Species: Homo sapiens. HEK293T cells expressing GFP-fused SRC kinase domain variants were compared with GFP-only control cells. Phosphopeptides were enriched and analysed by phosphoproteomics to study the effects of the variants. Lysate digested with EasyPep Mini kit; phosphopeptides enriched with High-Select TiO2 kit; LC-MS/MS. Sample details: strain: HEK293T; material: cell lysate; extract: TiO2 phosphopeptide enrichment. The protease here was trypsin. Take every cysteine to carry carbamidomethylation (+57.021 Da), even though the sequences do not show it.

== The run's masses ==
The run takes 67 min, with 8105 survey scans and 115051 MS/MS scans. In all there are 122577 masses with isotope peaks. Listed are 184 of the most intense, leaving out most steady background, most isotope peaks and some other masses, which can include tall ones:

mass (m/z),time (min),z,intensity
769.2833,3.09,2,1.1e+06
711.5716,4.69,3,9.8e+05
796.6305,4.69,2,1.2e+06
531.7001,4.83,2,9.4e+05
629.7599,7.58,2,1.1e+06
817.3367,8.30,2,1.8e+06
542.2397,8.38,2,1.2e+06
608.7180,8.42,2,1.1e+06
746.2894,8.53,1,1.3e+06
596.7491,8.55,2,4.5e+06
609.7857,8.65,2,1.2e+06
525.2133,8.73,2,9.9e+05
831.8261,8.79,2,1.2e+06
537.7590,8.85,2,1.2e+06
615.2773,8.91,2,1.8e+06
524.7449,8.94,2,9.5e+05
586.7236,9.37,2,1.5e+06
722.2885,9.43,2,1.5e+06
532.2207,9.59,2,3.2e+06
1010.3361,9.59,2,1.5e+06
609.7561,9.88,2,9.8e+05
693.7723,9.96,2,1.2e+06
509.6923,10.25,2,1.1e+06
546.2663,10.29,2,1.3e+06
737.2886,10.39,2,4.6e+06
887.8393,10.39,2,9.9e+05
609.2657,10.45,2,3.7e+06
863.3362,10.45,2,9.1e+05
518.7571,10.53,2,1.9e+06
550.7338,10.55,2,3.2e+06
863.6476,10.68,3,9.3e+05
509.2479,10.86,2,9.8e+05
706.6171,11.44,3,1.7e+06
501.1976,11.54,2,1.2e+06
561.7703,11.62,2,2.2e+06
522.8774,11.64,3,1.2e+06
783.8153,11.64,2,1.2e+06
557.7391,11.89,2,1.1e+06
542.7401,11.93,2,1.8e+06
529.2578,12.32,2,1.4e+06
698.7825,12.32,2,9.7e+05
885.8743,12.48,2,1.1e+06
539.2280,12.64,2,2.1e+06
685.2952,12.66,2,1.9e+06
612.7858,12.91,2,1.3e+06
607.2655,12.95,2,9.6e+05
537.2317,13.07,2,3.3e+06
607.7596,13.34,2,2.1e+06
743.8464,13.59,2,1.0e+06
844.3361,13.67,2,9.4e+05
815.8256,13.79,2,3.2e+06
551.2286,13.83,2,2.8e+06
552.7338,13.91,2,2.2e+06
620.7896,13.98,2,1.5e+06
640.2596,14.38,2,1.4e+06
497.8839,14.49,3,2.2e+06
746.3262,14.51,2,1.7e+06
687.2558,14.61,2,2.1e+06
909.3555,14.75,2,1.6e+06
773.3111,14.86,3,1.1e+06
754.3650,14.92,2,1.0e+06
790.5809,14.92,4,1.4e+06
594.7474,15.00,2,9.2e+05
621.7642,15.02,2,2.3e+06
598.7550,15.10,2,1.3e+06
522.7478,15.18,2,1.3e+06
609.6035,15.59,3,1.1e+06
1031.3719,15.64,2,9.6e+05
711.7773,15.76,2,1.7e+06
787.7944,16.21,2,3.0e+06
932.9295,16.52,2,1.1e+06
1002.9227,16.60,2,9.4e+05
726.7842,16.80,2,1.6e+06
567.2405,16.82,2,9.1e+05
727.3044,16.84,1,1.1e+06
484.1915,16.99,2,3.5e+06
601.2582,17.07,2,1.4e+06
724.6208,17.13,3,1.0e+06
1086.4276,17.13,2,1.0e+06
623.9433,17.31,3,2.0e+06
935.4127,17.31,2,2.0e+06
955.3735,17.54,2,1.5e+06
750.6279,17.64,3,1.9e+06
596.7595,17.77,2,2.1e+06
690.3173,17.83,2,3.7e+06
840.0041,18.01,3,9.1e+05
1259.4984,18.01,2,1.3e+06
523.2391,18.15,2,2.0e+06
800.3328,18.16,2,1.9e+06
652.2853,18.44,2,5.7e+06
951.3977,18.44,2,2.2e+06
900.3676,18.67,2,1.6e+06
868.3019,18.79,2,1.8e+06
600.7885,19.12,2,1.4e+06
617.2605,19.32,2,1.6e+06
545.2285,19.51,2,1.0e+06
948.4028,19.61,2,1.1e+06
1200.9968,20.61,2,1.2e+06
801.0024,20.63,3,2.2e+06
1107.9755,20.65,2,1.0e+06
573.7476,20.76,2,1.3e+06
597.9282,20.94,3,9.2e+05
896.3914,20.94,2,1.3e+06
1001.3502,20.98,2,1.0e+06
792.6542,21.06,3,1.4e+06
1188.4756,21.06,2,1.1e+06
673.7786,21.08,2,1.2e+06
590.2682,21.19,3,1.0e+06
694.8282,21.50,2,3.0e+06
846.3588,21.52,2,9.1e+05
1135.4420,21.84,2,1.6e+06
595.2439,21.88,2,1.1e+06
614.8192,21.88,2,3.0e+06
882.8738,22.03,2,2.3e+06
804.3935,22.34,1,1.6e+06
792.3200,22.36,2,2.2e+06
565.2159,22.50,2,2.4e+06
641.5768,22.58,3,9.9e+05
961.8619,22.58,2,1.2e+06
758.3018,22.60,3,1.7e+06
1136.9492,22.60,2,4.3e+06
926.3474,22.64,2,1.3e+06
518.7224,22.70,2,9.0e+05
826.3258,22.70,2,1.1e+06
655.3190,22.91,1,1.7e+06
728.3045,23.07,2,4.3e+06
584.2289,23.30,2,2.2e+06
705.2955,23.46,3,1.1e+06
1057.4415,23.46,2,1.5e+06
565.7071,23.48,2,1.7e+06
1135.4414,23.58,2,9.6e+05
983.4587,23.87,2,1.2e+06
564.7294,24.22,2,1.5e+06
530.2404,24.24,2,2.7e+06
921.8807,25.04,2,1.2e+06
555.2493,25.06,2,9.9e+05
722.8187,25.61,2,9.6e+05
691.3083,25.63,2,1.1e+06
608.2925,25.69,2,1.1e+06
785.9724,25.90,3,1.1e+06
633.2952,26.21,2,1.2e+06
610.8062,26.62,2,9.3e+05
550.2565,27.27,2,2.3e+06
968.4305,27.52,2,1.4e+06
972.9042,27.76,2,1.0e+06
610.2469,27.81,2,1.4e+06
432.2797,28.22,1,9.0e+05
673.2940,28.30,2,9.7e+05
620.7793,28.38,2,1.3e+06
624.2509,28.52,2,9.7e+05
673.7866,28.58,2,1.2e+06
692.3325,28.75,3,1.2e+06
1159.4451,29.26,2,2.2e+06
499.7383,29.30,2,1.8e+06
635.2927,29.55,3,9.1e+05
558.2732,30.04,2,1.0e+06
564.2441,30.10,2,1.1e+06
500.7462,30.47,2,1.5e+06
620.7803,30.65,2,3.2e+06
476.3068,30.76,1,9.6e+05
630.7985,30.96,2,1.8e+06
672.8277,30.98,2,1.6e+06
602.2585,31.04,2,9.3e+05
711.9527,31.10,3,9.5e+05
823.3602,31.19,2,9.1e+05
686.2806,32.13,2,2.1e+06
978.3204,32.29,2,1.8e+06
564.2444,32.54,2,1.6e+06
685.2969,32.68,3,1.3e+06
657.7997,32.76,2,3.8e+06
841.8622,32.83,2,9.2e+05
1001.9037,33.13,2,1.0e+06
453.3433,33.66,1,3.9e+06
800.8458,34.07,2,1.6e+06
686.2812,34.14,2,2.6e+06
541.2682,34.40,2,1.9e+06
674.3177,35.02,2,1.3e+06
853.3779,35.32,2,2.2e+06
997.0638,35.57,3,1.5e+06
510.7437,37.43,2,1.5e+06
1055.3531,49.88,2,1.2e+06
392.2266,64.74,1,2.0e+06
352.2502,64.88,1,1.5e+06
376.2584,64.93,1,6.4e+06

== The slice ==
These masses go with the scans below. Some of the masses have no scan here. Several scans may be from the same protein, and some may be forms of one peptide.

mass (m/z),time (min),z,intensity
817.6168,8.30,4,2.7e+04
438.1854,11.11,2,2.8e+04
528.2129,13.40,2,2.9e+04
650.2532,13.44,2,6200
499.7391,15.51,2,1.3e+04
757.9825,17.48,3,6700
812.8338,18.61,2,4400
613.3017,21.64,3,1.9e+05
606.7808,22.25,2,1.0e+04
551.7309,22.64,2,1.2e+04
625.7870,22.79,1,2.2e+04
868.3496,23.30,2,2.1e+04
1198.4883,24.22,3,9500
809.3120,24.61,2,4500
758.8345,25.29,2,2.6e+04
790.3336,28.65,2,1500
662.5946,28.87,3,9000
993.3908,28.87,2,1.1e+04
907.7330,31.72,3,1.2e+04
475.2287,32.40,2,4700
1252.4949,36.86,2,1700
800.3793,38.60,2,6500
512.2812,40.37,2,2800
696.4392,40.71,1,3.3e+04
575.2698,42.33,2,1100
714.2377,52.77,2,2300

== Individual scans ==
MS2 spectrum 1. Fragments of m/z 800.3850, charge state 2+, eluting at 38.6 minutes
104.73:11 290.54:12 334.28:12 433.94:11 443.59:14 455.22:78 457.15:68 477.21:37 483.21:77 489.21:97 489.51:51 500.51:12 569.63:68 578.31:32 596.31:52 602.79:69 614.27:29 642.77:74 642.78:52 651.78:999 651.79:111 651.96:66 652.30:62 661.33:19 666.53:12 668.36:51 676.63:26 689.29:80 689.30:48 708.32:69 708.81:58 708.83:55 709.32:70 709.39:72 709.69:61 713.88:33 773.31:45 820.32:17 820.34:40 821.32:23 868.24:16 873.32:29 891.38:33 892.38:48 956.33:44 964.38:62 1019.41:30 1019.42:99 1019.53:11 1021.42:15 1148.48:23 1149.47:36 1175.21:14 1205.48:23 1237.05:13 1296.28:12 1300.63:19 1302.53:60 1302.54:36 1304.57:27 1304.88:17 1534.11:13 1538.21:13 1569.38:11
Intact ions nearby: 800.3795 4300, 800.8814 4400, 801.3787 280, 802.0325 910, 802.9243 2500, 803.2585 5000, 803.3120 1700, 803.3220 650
Top candidate: ALLPGEGAAMAEY(ph)VK 99%
Annotation: y3 +Y(ph)VK = 489.21 | y5 +AE = 689.29 | y6 +M = 820.34 | y7 +A = 891.38 | y9 +GA = 1019.42 | y10 +E = 1148.48 | y11 +G = 1205.48 | y12 +P = 1302.54 | y12++ = 651.78 | y13++ +L = 708.32 | b8 = 709.39 | y12-H2O++ = 642.77

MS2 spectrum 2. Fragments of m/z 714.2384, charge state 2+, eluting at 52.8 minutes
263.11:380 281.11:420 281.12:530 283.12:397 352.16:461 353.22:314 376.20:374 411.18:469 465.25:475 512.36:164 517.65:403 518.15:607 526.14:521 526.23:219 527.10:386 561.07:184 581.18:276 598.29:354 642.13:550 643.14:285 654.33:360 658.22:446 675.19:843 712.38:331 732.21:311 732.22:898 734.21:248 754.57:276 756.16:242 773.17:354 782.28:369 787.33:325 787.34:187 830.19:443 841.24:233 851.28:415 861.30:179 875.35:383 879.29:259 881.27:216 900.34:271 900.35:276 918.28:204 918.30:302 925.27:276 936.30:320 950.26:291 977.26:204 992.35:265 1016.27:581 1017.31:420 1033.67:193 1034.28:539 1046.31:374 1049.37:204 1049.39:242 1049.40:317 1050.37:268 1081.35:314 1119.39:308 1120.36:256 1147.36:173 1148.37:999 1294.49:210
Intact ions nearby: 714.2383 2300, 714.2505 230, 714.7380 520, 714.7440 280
Top candidate: ES(ph)DDDMGFGLFD 99%
Annotation: y2 +FD = 281.12 | y5 +FGL = 598.29 | b4 = 527.10 | b5 +D = 642.13 | b6 +M = 773.17 | b7 +G = 830.19 | b8 +F = 977.26 | b9 +G = 1034.28 | b10 +L = 1147.36 | y2-H2O = 263.11 | b6-H3PO4 = 675.19 | b7-H3PO4 = 732.21 | b8-H3PO4 = 879.29 | b9-H3PO4 = 936.30 | b9-H2O = 1016.27 | b10-H3PO4 = 1049.39 | int(FGLF) = 465.25

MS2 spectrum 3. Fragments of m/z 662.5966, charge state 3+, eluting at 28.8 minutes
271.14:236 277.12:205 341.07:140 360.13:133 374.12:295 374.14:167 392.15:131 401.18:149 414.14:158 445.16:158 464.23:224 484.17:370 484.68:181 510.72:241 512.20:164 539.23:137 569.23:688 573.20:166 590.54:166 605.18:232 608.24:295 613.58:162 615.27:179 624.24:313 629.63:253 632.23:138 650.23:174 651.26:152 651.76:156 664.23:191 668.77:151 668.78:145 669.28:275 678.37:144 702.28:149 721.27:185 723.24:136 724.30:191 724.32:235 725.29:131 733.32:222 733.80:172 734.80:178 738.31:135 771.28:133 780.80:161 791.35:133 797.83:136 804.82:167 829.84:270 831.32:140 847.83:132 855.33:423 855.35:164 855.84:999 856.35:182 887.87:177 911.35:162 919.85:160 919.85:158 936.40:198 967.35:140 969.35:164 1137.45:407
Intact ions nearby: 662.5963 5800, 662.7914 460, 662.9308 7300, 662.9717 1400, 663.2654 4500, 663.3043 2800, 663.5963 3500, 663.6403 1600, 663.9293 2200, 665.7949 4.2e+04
Top candidate: FEDEEAQAVY(ph)WHSSAH 99%
Annotation: y4 = 401.18 | y6 +WH = 724.32 | y7 +Y(ph) = 967.35 | y7++ = 484.17 | y9 +AV = 1137.45 | y9++ = 569.23 | y11++ +AQ = 668.77 | y13++ +EE = 797.83 | y14++ +D = 855.33 | y15++ +E = 919.85 | b2 +FE = 277.12 | b3 +D = 392.15 | b5 +EE = 650.23 | b6 +A = 721.27 | y12-H2O++ = 724.30 | y15-NH3++ = 911.35 | b3-H2O = 374.14 | b7-H2O = 831.32 | int(AQA) = 271.14 | int(AVY(ph)) = 414.14 | int(DEEA) = 445.16

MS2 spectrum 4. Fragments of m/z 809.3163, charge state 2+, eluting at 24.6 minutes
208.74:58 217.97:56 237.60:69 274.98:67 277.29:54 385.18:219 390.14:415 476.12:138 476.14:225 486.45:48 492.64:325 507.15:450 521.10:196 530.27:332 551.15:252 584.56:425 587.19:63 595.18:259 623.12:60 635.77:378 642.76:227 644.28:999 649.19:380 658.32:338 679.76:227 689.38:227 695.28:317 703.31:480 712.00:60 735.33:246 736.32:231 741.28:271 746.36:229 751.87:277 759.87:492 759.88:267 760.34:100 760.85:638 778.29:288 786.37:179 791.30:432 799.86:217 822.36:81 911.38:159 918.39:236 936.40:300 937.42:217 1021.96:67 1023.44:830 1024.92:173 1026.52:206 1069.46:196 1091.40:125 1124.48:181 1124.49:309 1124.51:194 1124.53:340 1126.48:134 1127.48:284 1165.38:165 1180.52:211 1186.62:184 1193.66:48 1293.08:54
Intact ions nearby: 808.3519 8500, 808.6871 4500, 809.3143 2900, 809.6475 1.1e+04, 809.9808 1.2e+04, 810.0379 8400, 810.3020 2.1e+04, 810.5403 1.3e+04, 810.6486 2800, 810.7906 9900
Top candidate: Y(ph)SYTSNSDDNMLK 60%; else YSY(ph)TSNSDDNMLK 30%
The site of the modification is ambiguous.
Annotation (first sequence): y6 = 735.33 | y7 +S = 822.36 | y8 +N = 936.40 | y9 +S = 1023.44 | y10 +T = 1124.49 | y11++ +Y = 644.28 | b4 = 595.18 | y8-H2O = 918.39 | y11-NH3++ = 635.77 | b3-H2O = 476.12

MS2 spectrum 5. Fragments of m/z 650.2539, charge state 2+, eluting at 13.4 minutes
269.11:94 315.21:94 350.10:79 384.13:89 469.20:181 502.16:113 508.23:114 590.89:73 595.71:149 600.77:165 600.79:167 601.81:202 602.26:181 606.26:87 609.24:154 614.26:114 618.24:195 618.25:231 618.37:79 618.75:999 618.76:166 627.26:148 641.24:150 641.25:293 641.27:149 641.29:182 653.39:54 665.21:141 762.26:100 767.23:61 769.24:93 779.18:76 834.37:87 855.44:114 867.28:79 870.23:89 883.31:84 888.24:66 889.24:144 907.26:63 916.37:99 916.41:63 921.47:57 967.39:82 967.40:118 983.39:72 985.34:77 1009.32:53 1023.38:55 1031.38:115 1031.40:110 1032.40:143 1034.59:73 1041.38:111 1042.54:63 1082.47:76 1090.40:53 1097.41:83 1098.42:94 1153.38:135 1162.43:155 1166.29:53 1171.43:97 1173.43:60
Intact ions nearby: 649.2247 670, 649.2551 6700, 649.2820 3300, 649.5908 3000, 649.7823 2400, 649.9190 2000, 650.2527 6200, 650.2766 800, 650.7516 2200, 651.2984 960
Top candidate: HMDGM(ox)Y(ph)GPPAK 90%
Annotation: y3 +PAK = 315.21 | y8 = 916.37 | y9 +D = 1031.40 | y10 +M = 1162.43 | b2 +HM = 269.11 | b3 +D = 384.13 | b7 = 888.24 | b10 +PPA = 1153.38 | y9-CH4SO = 967.40 | b7-H2O = 870.23 | parent-CH4SO++ = 618.25 | parent-H2O++ = 641.25

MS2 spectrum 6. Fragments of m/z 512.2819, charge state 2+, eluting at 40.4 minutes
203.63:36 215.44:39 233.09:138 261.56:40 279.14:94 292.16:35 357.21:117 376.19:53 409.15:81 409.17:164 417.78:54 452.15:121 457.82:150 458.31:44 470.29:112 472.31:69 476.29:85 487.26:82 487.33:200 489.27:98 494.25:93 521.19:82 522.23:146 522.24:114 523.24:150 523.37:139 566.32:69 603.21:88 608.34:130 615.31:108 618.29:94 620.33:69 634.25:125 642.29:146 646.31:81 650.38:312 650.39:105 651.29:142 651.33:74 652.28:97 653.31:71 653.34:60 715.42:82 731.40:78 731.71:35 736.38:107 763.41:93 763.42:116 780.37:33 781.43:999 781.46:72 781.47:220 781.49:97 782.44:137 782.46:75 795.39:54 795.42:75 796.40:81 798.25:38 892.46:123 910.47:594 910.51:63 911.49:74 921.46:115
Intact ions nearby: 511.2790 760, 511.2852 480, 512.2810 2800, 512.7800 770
Top candidate: LEMYNILK 95%
Annotation: y4 = 487.33 | y5 +Y = 650.39 | y6 +M = 781.43 | y7 +E = 910.47 | b5 = 651.29 | y4-NH3 = 470.29 | y7-H2O = 892.46 | b5-NH3 = 634.25 | int(MYN) = 409.15 | int(MYNI) = 522.24

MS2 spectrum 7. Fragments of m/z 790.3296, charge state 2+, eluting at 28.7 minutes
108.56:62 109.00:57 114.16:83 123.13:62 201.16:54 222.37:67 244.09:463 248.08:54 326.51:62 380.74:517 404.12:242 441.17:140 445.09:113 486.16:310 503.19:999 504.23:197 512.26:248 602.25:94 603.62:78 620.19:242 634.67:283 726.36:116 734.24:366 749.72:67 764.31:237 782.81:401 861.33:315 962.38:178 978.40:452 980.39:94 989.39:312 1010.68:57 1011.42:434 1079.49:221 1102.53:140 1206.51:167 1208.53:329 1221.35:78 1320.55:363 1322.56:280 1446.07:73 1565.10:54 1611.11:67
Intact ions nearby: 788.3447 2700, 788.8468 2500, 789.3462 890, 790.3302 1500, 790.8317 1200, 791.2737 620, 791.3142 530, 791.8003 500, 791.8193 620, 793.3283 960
Top candidate: VCNEVVDTCLY(ph)K 90%
Annotation: y5 = 764.31 | y7 +VD = 978.40 | y9 +EV = 1206.51 | y10 +N = 1320.55 | b4 = 503.19 | b5 +V = 602.25 | y6-H2O = 861.33 | b4-NH3 = 486.16 | int(CNE) = 404.12

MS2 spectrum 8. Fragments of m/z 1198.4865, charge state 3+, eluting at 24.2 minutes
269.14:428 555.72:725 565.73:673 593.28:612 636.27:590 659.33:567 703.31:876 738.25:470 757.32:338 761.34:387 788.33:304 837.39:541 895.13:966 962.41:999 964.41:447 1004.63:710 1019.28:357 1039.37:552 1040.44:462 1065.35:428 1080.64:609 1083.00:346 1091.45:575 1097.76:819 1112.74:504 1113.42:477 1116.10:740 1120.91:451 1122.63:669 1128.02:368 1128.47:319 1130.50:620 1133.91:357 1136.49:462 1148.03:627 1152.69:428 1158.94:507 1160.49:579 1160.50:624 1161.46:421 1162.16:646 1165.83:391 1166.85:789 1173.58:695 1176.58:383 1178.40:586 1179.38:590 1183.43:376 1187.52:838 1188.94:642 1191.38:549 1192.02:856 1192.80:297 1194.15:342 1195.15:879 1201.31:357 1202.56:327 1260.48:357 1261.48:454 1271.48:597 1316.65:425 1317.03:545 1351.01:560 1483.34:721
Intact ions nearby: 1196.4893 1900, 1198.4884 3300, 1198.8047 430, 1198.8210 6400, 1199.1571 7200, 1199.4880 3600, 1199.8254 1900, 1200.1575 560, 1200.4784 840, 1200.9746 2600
Top candidate: KGNENQDES(ph)QTSASSCDETEIQISNQEEAER 25%; else KGNENQDESQTS(ph)ASSCDETEIQISNQEEAER 10%; else KGNENQDESQTSAS(ph)SCDETEIQISNQEEAER 10%; else KGNENQDESQTSASS(ph)CDETEIQISNQEEAER 5%
The site of the modification is ambiguous.
Annotation (first sequence): y6 = 761.34 | y8 +SN = 962.41 | y11 +IQI = 1316.65 | y10-H2O++ = 593.28 | b9-NH3 = 1065.35 | b24-H2O++ = 1351.01 | parent-H3PO4+++ = 1165.83 | parent-NH3+++ = 1192.80

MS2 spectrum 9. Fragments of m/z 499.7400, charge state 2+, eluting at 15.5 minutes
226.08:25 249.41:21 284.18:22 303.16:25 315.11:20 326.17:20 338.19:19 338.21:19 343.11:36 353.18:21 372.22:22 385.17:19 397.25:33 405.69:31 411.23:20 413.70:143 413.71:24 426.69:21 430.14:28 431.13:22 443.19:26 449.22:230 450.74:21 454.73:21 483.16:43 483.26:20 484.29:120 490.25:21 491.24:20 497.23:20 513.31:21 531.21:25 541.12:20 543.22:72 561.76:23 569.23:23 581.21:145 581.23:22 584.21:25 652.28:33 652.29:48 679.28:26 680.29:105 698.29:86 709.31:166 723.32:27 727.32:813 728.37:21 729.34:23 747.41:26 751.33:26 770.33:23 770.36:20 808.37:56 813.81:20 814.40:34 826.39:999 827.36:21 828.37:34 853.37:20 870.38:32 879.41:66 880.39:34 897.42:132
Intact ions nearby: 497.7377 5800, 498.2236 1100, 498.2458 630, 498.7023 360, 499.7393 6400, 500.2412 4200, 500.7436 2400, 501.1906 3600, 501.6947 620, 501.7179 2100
Top candidate: TAVY(ph)SLHK 99%
Annotation: y3 +LHK = 397.25 | y4 +S = 484.29 | y5 +Y(ph) = 727.32 | y6 +V = 826.39 | y6++ = 413.70 | y7 +A = 897.42 | y7++ = 449.22 | b7++ = 426.69 | y5-H2O = 709.31 | y6-H2O = 808.37 | y7-H2O = 879.41 | y7-NH3 = 880.39 | b5-H2O = 584.21 | parent-H3PO4++ = 450.74 | int(SLH) = 338.19 | int(VY(ph)S) = 430.14 | int(VY(ph)SL) = 543.22 | int(Y(ph)SLH) = 581.21

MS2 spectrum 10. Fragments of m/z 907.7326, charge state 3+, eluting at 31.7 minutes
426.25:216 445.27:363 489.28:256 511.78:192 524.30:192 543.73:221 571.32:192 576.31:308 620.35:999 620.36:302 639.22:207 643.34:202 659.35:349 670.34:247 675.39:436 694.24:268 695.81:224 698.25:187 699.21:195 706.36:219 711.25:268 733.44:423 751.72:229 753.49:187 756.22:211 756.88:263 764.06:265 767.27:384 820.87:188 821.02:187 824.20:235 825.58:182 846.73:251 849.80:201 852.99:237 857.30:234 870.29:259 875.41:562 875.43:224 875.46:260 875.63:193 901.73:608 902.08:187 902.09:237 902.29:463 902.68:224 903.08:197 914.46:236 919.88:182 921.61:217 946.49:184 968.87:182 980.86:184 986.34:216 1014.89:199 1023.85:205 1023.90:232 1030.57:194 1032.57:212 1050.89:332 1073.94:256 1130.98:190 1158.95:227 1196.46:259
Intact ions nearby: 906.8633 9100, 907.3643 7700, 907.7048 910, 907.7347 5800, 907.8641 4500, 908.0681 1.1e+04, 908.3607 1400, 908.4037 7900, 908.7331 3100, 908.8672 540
Top candidate: LNES(ph)DEQHQENEGTNQLVMGIQK 55%; else LNESDEQHQENEGT(ph)NQLVMGIQK 35%
The site of the modification is ambiguous.
Annotation (first sequence): y4 = 445.27 | y5 +M = 576.31 | y6 +V = 675.39 | y9 +NQL = 1030.57 | y12++ +EGT = 659.35 | b12++ = 767.27 | b17++ = 1023.90 | b11-NH3++ = 694.24 | b17-H2O++ = 1014.89 | b20-NH3++ = 1158.95 | parent-H2O+++ = 901.73

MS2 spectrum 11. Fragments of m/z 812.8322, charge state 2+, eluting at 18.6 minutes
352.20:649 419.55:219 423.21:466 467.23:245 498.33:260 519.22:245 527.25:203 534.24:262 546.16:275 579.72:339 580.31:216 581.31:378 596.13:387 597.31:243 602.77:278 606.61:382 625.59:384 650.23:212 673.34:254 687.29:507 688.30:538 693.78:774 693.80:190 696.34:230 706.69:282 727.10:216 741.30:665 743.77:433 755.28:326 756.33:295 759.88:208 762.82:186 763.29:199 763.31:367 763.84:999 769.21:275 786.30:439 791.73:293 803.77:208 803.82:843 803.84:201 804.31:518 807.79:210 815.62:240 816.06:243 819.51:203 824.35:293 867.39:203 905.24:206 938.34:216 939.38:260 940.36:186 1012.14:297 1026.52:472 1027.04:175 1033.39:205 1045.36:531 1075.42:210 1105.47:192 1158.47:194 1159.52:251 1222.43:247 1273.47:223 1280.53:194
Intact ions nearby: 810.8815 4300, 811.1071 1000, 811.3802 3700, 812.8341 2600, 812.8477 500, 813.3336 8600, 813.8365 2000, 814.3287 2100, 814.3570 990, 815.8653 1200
Top candidate: THLDIY(ph)DHCQSR 99%
Annotation: y5 = 687.29 | y7 +Y(ph)D = 1045.36 | y8++ +I = 579.72 | y9 +D = 1273.47 | y10++ +L = 693.78 | b3 +THL = 352.20 | b4 +D = 467.23 | b5 +I = 580.31 | b8 +Y(ph)DH = 1075.42 | parent-H3PO4++ = 763.84 | parent-H2O++ = 803.82 | parent-NH3++ = 804.31

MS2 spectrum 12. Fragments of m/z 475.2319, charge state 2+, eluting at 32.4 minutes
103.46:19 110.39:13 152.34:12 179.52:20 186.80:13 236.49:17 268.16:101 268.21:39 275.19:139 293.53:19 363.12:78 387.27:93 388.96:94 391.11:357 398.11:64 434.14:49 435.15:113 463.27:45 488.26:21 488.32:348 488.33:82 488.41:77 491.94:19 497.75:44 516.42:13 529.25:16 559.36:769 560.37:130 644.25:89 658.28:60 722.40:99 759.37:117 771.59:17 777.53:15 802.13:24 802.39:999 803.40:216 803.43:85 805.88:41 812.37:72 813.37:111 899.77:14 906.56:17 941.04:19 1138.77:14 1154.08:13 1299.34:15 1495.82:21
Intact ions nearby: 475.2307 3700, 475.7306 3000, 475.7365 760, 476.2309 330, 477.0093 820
Top candidate: FY(ph)ATLVR 99%
Annotation: y3 +LVR = 387.27 | y4 +T = 488.32 | y5 +A = 559.36 | y6 +Y(ph) = 802.39 | b2 +FY(ph) = 391.11

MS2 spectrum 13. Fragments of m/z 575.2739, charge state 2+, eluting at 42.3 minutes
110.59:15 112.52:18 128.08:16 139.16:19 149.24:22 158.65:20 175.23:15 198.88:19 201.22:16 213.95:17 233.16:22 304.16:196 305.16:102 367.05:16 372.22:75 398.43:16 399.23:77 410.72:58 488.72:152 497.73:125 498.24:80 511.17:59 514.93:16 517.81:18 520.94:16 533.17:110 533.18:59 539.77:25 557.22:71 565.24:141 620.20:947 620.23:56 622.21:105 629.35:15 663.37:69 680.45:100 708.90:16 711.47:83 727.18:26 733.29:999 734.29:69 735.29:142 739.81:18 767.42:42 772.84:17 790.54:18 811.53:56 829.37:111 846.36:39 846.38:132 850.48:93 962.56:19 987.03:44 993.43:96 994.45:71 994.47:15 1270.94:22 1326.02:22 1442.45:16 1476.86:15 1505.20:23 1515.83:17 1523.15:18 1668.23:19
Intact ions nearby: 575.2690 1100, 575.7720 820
Top candidate: GVFLLSDY(ph)R 99%
Annotation: y3 +DY(ph)R = 533.18 | y4 +S = 620.20 | y5 +L = 733.29 | y6 +L = 846.38 | y7 +F = 993.43 | b3 +GVF = 304.16 | y7-NH3++ = 488.72

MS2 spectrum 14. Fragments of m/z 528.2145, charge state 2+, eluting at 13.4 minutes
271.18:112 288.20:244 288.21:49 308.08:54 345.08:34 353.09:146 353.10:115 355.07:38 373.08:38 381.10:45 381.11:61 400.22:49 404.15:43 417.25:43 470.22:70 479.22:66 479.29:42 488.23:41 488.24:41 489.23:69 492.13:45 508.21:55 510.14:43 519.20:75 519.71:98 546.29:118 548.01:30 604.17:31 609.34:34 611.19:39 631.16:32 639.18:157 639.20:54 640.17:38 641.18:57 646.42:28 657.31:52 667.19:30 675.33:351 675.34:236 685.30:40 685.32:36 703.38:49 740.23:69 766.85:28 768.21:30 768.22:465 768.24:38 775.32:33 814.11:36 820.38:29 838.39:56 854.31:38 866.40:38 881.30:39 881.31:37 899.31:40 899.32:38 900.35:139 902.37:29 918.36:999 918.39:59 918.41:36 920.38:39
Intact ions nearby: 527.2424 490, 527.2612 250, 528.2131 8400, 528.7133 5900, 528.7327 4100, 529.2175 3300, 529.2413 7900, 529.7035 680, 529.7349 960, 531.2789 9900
Top candidate: HY(ph)EEELR 99%
Annotation: y2 +LR = 288.20 | y3 +E = 417.25 | y4 +E = 546.29 | y5 +E = 675.33 | y6 +Y(ph) = 918.36 | b2 +HY(ph) = 381.10 | b3 +E = 510.14 | b4 +E = 639.18 | b5 +E = 768.22 | b6 +L = 881.31 | y2-NH3 = 271.18 | y3-NH3 = 400.22 | y5-H2O = 657.31 | y6-H2O = 900.35 | b3-H2O = 492.13 | a2 = 353.10 | parent-H3PO4++ = 479.22 | parent-H2O++ = 519.20 | parent-NH3++ = 519.71 | int(Y(ph)E-H2O) = 355.07 | int(Y(ph)E) = 373.08

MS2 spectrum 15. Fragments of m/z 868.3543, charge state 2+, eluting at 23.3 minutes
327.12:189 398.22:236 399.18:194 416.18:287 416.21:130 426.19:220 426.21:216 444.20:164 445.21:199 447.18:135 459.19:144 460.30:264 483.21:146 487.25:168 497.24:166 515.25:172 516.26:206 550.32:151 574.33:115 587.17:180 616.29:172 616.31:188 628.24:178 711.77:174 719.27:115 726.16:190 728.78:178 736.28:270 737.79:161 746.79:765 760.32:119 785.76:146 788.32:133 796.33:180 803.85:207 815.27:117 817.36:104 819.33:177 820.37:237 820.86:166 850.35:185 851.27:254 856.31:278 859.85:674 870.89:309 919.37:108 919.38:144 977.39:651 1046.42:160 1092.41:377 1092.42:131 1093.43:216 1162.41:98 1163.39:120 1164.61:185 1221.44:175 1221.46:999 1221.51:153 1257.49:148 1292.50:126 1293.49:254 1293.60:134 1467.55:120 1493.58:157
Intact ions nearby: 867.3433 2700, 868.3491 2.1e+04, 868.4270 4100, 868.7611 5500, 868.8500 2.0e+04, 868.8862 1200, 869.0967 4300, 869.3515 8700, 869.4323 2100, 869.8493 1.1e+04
Top candidate: GSVAEAEDCY(ph)NTALR 99%
Annotation: y4 = 460.30 | y5 +N = 574.33 | y6 +Y(ph) = 817.36 | y7 +C = 977.39 | y8 +D = 1092.41 | y9 +E = 1221.46 | y10 +A = 1292.50 | y12++ +AE = 746.79 | y13++ +V = 796.33 | b5 = 444.20 | b6 +A = 515.25 | y12-H2O++ = 737.79 | b5-H2O = 426.19 | b6-H2O = 497.24 | a5 = 416.21 | a6 = 487.25 | parent-NH3++ = 859.85

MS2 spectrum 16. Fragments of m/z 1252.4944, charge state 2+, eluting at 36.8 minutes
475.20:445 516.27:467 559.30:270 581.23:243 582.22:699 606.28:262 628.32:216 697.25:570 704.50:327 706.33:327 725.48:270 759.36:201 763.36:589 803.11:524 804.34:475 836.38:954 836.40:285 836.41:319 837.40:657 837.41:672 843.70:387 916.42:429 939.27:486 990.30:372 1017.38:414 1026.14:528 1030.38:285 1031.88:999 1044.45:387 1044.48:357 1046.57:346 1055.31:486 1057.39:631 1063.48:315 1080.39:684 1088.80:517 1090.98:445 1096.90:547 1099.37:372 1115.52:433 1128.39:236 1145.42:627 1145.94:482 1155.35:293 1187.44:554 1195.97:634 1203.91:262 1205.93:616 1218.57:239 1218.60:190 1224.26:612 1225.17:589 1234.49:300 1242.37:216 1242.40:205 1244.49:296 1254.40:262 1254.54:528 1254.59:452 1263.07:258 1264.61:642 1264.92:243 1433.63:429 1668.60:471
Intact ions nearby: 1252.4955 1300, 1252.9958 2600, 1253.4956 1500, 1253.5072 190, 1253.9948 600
Top candidate: TIMVNYNPETVSTDY(ph)DMCDR 90%
Annotation: y4 = 581.23 | y6 +Y(ph)D = 939.27 | y8 +TD = 1155.35 | y9 +S = 1242.37 | y13 = 1668.60 | y16++ +NYN = 1030.38 | y18++ +MV = 1145.42 | b5 = 559.30 | b7 +YN = 836.40 | b8-NH3 = 916.42 | b9-H2O = 1044.48

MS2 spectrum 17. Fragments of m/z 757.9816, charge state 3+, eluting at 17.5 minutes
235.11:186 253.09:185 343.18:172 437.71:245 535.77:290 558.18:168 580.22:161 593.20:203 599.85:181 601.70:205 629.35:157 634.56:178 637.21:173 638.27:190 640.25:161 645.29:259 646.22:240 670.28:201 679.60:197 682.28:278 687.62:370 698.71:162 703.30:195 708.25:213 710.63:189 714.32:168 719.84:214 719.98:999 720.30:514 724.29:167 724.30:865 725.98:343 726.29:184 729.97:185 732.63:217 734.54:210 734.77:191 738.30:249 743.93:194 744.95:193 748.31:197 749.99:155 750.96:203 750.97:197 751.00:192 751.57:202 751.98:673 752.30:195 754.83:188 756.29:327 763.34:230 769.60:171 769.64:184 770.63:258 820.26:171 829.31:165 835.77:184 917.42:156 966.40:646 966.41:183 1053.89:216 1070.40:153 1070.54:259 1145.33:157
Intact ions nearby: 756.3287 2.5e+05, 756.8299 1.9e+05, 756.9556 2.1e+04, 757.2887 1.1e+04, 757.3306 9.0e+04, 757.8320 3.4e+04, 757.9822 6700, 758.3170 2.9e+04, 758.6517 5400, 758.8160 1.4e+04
Top candidate: NPEPDSDEHT(ph)PVEDEEPKK 40%; else NPEPDS(ph)DEHTPVEDEEPKK 20%
The site of the modification is ambiguous.
Annotation (first sequence): y7++ = 437.71 | y9 +PV = 1070.54 | y9++ = 535.77 | y16++ = 966.40 | y17+++ +E = 687.62 | b6 = 640.25 | b10++ = 601.70 | y16-H3PO4++ = 917.42 | parent-H2O+++ = 751.98 | parent-NH3+++ = 752.30

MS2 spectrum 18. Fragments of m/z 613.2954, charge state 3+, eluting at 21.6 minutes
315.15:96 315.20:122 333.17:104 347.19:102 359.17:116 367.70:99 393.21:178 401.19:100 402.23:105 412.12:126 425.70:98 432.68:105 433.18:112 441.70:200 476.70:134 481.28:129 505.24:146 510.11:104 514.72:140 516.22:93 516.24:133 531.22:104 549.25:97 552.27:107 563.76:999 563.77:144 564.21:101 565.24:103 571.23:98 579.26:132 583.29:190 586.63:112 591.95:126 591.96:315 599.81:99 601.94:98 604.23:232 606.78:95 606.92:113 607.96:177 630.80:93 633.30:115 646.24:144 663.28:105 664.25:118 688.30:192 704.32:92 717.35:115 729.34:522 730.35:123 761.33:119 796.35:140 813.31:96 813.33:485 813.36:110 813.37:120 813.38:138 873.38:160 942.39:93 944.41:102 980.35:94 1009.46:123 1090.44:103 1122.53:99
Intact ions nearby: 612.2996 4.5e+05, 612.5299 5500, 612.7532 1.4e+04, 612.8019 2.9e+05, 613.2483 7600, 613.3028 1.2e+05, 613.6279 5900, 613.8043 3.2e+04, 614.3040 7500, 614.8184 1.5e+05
Top candidate: LRNEY(ph)GPVLHM(ox)PTSK 60%
Annotation: b6 = 813.33 | b8 +PV = 1009.46 | b9 +L = 1122.53 | parent-CH4SO+++ = 591.96

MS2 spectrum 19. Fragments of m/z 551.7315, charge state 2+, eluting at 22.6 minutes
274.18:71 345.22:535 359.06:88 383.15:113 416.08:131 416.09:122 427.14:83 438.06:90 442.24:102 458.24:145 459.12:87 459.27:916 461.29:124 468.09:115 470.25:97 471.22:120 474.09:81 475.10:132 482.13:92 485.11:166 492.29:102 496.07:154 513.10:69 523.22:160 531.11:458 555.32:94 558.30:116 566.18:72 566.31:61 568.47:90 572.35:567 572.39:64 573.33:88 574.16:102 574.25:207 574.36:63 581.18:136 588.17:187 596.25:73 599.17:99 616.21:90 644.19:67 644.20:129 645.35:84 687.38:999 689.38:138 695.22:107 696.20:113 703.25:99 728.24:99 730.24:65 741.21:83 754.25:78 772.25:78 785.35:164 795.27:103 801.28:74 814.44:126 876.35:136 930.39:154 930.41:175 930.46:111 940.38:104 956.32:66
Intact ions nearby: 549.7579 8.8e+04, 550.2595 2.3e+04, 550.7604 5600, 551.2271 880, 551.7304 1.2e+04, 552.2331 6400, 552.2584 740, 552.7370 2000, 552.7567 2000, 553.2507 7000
Top candidate: GDY(ph)DLNAVR 99%
Annotation: y3 +AVR = 345.22 | y4 +N = 459.27 | y5 +L = 572.35 | y6 +D = 687.38 | y7 +Y(ph) = 930.41 | y8++ +D = 523.22 | b3 +GDY(ph) = 416.09 | b4 +D = 531.11 | b5 +L = 644.20 | y4-NH3 = 442.24 | y5-NH3 = 555.32 | b4-H2O = 513.10 | b6-NH3 = 741.21 | int(DY(ph)) = 359.06 | int(DY(ph)D) = 474.09

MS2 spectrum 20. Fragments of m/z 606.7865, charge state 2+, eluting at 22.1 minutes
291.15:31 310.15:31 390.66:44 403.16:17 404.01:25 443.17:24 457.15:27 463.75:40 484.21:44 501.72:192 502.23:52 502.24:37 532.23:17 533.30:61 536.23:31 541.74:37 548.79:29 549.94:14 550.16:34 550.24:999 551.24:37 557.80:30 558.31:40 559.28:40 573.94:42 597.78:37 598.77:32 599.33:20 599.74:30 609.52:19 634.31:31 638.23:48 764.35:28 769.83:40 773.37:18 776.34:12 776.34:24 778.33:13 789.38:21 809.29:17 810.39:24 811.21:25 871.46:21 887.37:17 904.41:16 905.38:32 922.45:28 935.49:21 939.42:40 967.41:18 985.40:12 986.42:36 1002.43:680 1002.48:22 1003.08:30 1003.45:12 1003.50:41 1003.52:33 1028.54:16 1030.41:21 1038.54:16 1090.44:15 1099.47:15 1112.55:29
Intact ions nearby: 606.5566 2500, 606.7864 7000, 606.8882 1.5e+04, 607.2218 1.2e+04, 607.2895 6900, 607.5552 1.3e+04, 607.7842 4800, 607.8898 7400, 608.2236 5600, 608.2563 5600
Top candidate: LPPEY(ph)ASTVR 99%
Annotation: y5 = 533.30 | y6 +Y(ph) = 776.34 | y7 +E = 905.38 | y8 +P = 1002.43 | y8++ = 501.72 | y9 +P = 1099.47 | y9++ = 550.24 | y7-H2O = 887.37 | y8-NH3 = 985.40 | parent-H3PO4++ = 557.80 | parent-H2O++ = 597.78 | int(PPEY(ph)A) = 638.23

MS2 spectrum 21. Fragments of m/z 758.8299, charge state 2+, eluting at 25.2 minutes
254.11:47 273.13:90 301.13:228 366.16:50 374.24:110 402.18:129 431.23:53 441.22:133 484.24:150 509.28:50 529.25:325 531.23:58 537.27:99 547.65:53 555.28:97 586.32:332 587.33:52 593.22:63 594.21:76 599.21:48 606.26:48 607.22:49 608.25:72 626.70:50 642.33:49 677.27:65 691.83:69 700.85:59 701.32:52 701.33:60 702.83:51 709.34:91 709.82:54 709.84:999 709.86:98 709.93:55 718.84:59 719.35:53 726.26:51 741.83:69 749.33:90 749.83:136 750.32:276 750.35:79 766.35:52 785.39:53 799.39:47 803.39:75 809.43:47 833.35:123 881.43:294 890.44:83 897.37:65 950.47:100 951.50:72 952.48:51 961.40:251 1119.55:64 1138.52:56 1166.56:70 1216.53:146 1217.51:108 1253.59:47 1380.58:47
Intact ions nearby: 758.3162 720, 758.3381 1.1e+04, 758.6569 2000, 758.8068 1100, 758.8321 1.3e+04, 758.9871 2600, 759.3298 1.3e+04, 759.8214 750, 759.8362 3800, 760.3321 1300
Top candidate: HYTFASGS(ph)PDNIK 75%; else HYTFAS(ph)GSPDNIK 10%
The site of the modification is ambiguous.
Annotation (first sequence): y3 +NIK = 374.24 | y5 +PD = 586.32 | y8 +SGS(ph) = 897.37 | y11 +TFA = 1216.53 | b2 +HY = 301.13 | b3 +T = 402.18 | y8-H3PO4 = 799.39 | b4-H2O = 531.23 | b8-H3PO4 = 833.35 | a2 = 273.13 | parent-H3PO4++ = 709.84

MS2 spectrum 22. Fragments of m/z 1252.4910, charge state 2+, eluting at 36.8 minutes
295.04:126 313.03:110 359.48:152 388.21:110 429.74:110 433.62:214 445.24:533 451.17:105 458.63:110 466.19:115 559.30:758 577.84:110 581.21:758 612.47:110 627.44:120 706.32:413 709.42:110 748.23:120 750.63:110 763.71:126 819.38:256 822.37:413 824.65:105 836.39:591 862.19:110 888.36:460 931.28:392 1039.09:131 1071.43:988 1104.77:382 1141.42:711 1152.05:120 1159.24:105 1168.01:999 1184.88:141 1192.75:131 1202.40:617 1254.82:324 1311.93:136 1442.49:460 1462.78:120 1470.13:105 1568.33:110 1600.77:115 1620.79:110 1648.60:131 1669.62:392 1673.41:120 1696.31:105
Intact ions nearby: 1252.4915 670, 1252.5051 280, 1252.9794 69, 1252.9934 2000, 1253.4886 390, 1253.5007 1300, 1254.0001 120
Top candidate: TIMVNYNPETVSTDY(ph)DMCDR 70%; else TIMVNYNPETVS(ph)TDYDMCDR 15%; else TIMVNYNPETVST(ph)DYDMCDR 5%
The site of the modification is ambiguous.
Annotation (first sequence): y4 = 581.21 | y11 = 1442.49 | b4 = 445.24 | b5 +N = 559.30 | b7 +YN = 836.39 | b7-NH3 = 819.38

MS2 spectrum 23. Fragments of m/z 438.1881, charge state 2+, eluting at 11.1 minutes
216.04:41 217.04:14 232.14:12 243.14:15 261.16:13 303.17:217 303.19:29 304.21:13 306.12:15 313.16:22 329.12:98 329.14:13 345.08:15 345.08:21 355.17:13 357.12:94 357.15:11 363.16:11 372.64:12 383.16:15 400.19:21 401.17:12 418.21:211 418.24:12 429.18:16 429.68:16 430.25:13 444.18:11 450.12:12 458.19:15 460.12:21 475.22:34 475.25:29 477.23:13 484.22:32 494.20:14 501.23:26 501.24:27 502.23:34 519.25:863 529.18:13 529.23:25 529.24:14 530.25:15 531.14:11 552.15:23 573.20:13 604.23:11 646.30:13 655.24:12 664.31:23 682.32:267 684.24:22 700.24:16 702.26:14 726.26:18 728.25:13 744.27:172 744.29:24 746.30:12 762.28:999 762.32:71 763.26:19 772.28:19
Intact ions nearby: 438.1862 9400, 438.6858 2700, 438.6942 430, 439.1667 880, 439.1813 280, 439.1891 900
Top candidate: IY(ph)TDAGR 99%
Annotation: y2 +GR = 232.14 | y3 +A = 303.17 | y4 +D = 418.21 | y5 +T = 519.25 | y6 +Y(ph) = 762.28 | b2 +IY(ph) = 357.12 | b4 +TD = 573.20 | y4-H2O = 400.19 | y4-NH3 = 401.17 | y5-H2O = 501.24 | y5-NH3 = 502.23 | y6-H2O = 744.27 | y6-H2O++ = 372.64 | a2 = 329.12 | parent-H2O++ = 429.18 | int(Y(ph)T) = 345.08 | imm Y(ph) = 216.04 | parent-H2O++ M+1 = 429.68

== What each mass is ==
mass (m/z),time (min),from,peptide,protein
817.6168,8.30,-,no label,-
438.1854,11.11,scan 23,IY(ph)TDAGR,POLR2B
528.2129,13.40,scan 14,HY(ph)EEELR,TONSL
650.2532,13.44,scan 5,HMDGM(ox)Y(ph)GPPAK,ARID1B
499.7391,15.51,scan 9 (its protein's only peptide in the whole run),TAVY(ph)SLHK,METTL5 (rests on one peptide)
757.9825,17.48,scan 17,NPEPDSDEHT(ph)PVEDEEPKK (only a guess),"NKAP, if the peptide is right"
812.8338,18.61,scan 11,THLDIY(ph)DHCQSR,TONSL
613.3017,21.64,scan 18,LRNEY(ph)GPVLHM(ox)PTSK (uncertain),"PLRG1, if the peptide is right"
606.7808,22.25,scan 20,LPPEY(ph)ASTVR,TAF7
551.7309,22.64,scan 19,GDY(ph)DLNAVR,RELA
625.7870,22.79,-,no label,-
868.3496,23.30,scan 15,GSVAEAEDCY(ph)NTALR,OGT
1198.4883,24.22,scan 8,KGNENQDES(ph)QTSASSCDETEIQISNQEEAER (only a guess),"NUSAP1, if the peptide is right"
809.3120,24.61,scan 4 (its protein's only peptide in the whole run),Y(ph)SYTSNSDDNMLK (site uncertain),KCTD10 (rests on one peptide)
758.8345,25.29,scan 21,HYTFASGS(ph)PDNIK (site uncertain),PLRG1
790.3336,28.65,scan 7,VCNEVVDTCLY(ph)K,PPM1A
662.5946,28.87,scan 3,FEDEEAQAVY(ph)WHSSAH,TARS1
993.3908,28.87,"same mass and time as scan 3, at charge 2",FEDEEAQAVY(ph)WHSSAH,TARS1
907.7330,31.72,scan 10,LNES(ph)DEQHQENEGTNQLVMGIQK (site uncertain),TAF7
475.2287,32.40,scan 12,FY(ph)ATLVR,ARID1B
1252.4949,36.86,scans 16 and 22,TIMVNYNPETVSTDY(ph)DMCDR,CAD
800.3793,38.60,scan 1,ALLPGEGAAMAEY(ph)VK,NKAP (or a close relative)
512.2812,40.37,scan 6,LEMYNILK,TARS1
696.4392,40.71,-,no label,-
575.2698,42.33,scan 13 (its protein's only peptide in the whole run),GVFLLSDY(ph)R,CHFR (rests on one peptide)
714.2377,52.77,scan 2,ES(ph)DDDMGFGLFD,RPLP2 (or a close relative)

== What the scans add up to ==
- Scans 3 and 6: 2 peptides of Threonine--tRNA ligase 1, cytoplasmic (TARS1, P26639). These scans cover residues 58-65 and 144-159 of its 723 residues.
- Scans 5 and 12: 2 peptides of AT-rich interactive domain-containing protein 1B (ARID1B, Q8NFD5). These scans cover residues 1445-1455 and 2181-2187 of its 2319 residues.
- Scans 10 and 20: 2 peptides of Transcription initiation factor TFIID subunit 7 (TAF7, Q15545). These scans cover residues 20-29 and 261-283 of its 349 residues.
- Scans 11 and 14: 2 peptides of Tonsoku-like protein (TONSL, Q96HA7). These scans cover residues 116-127 and 374-380 of its 1378 residues.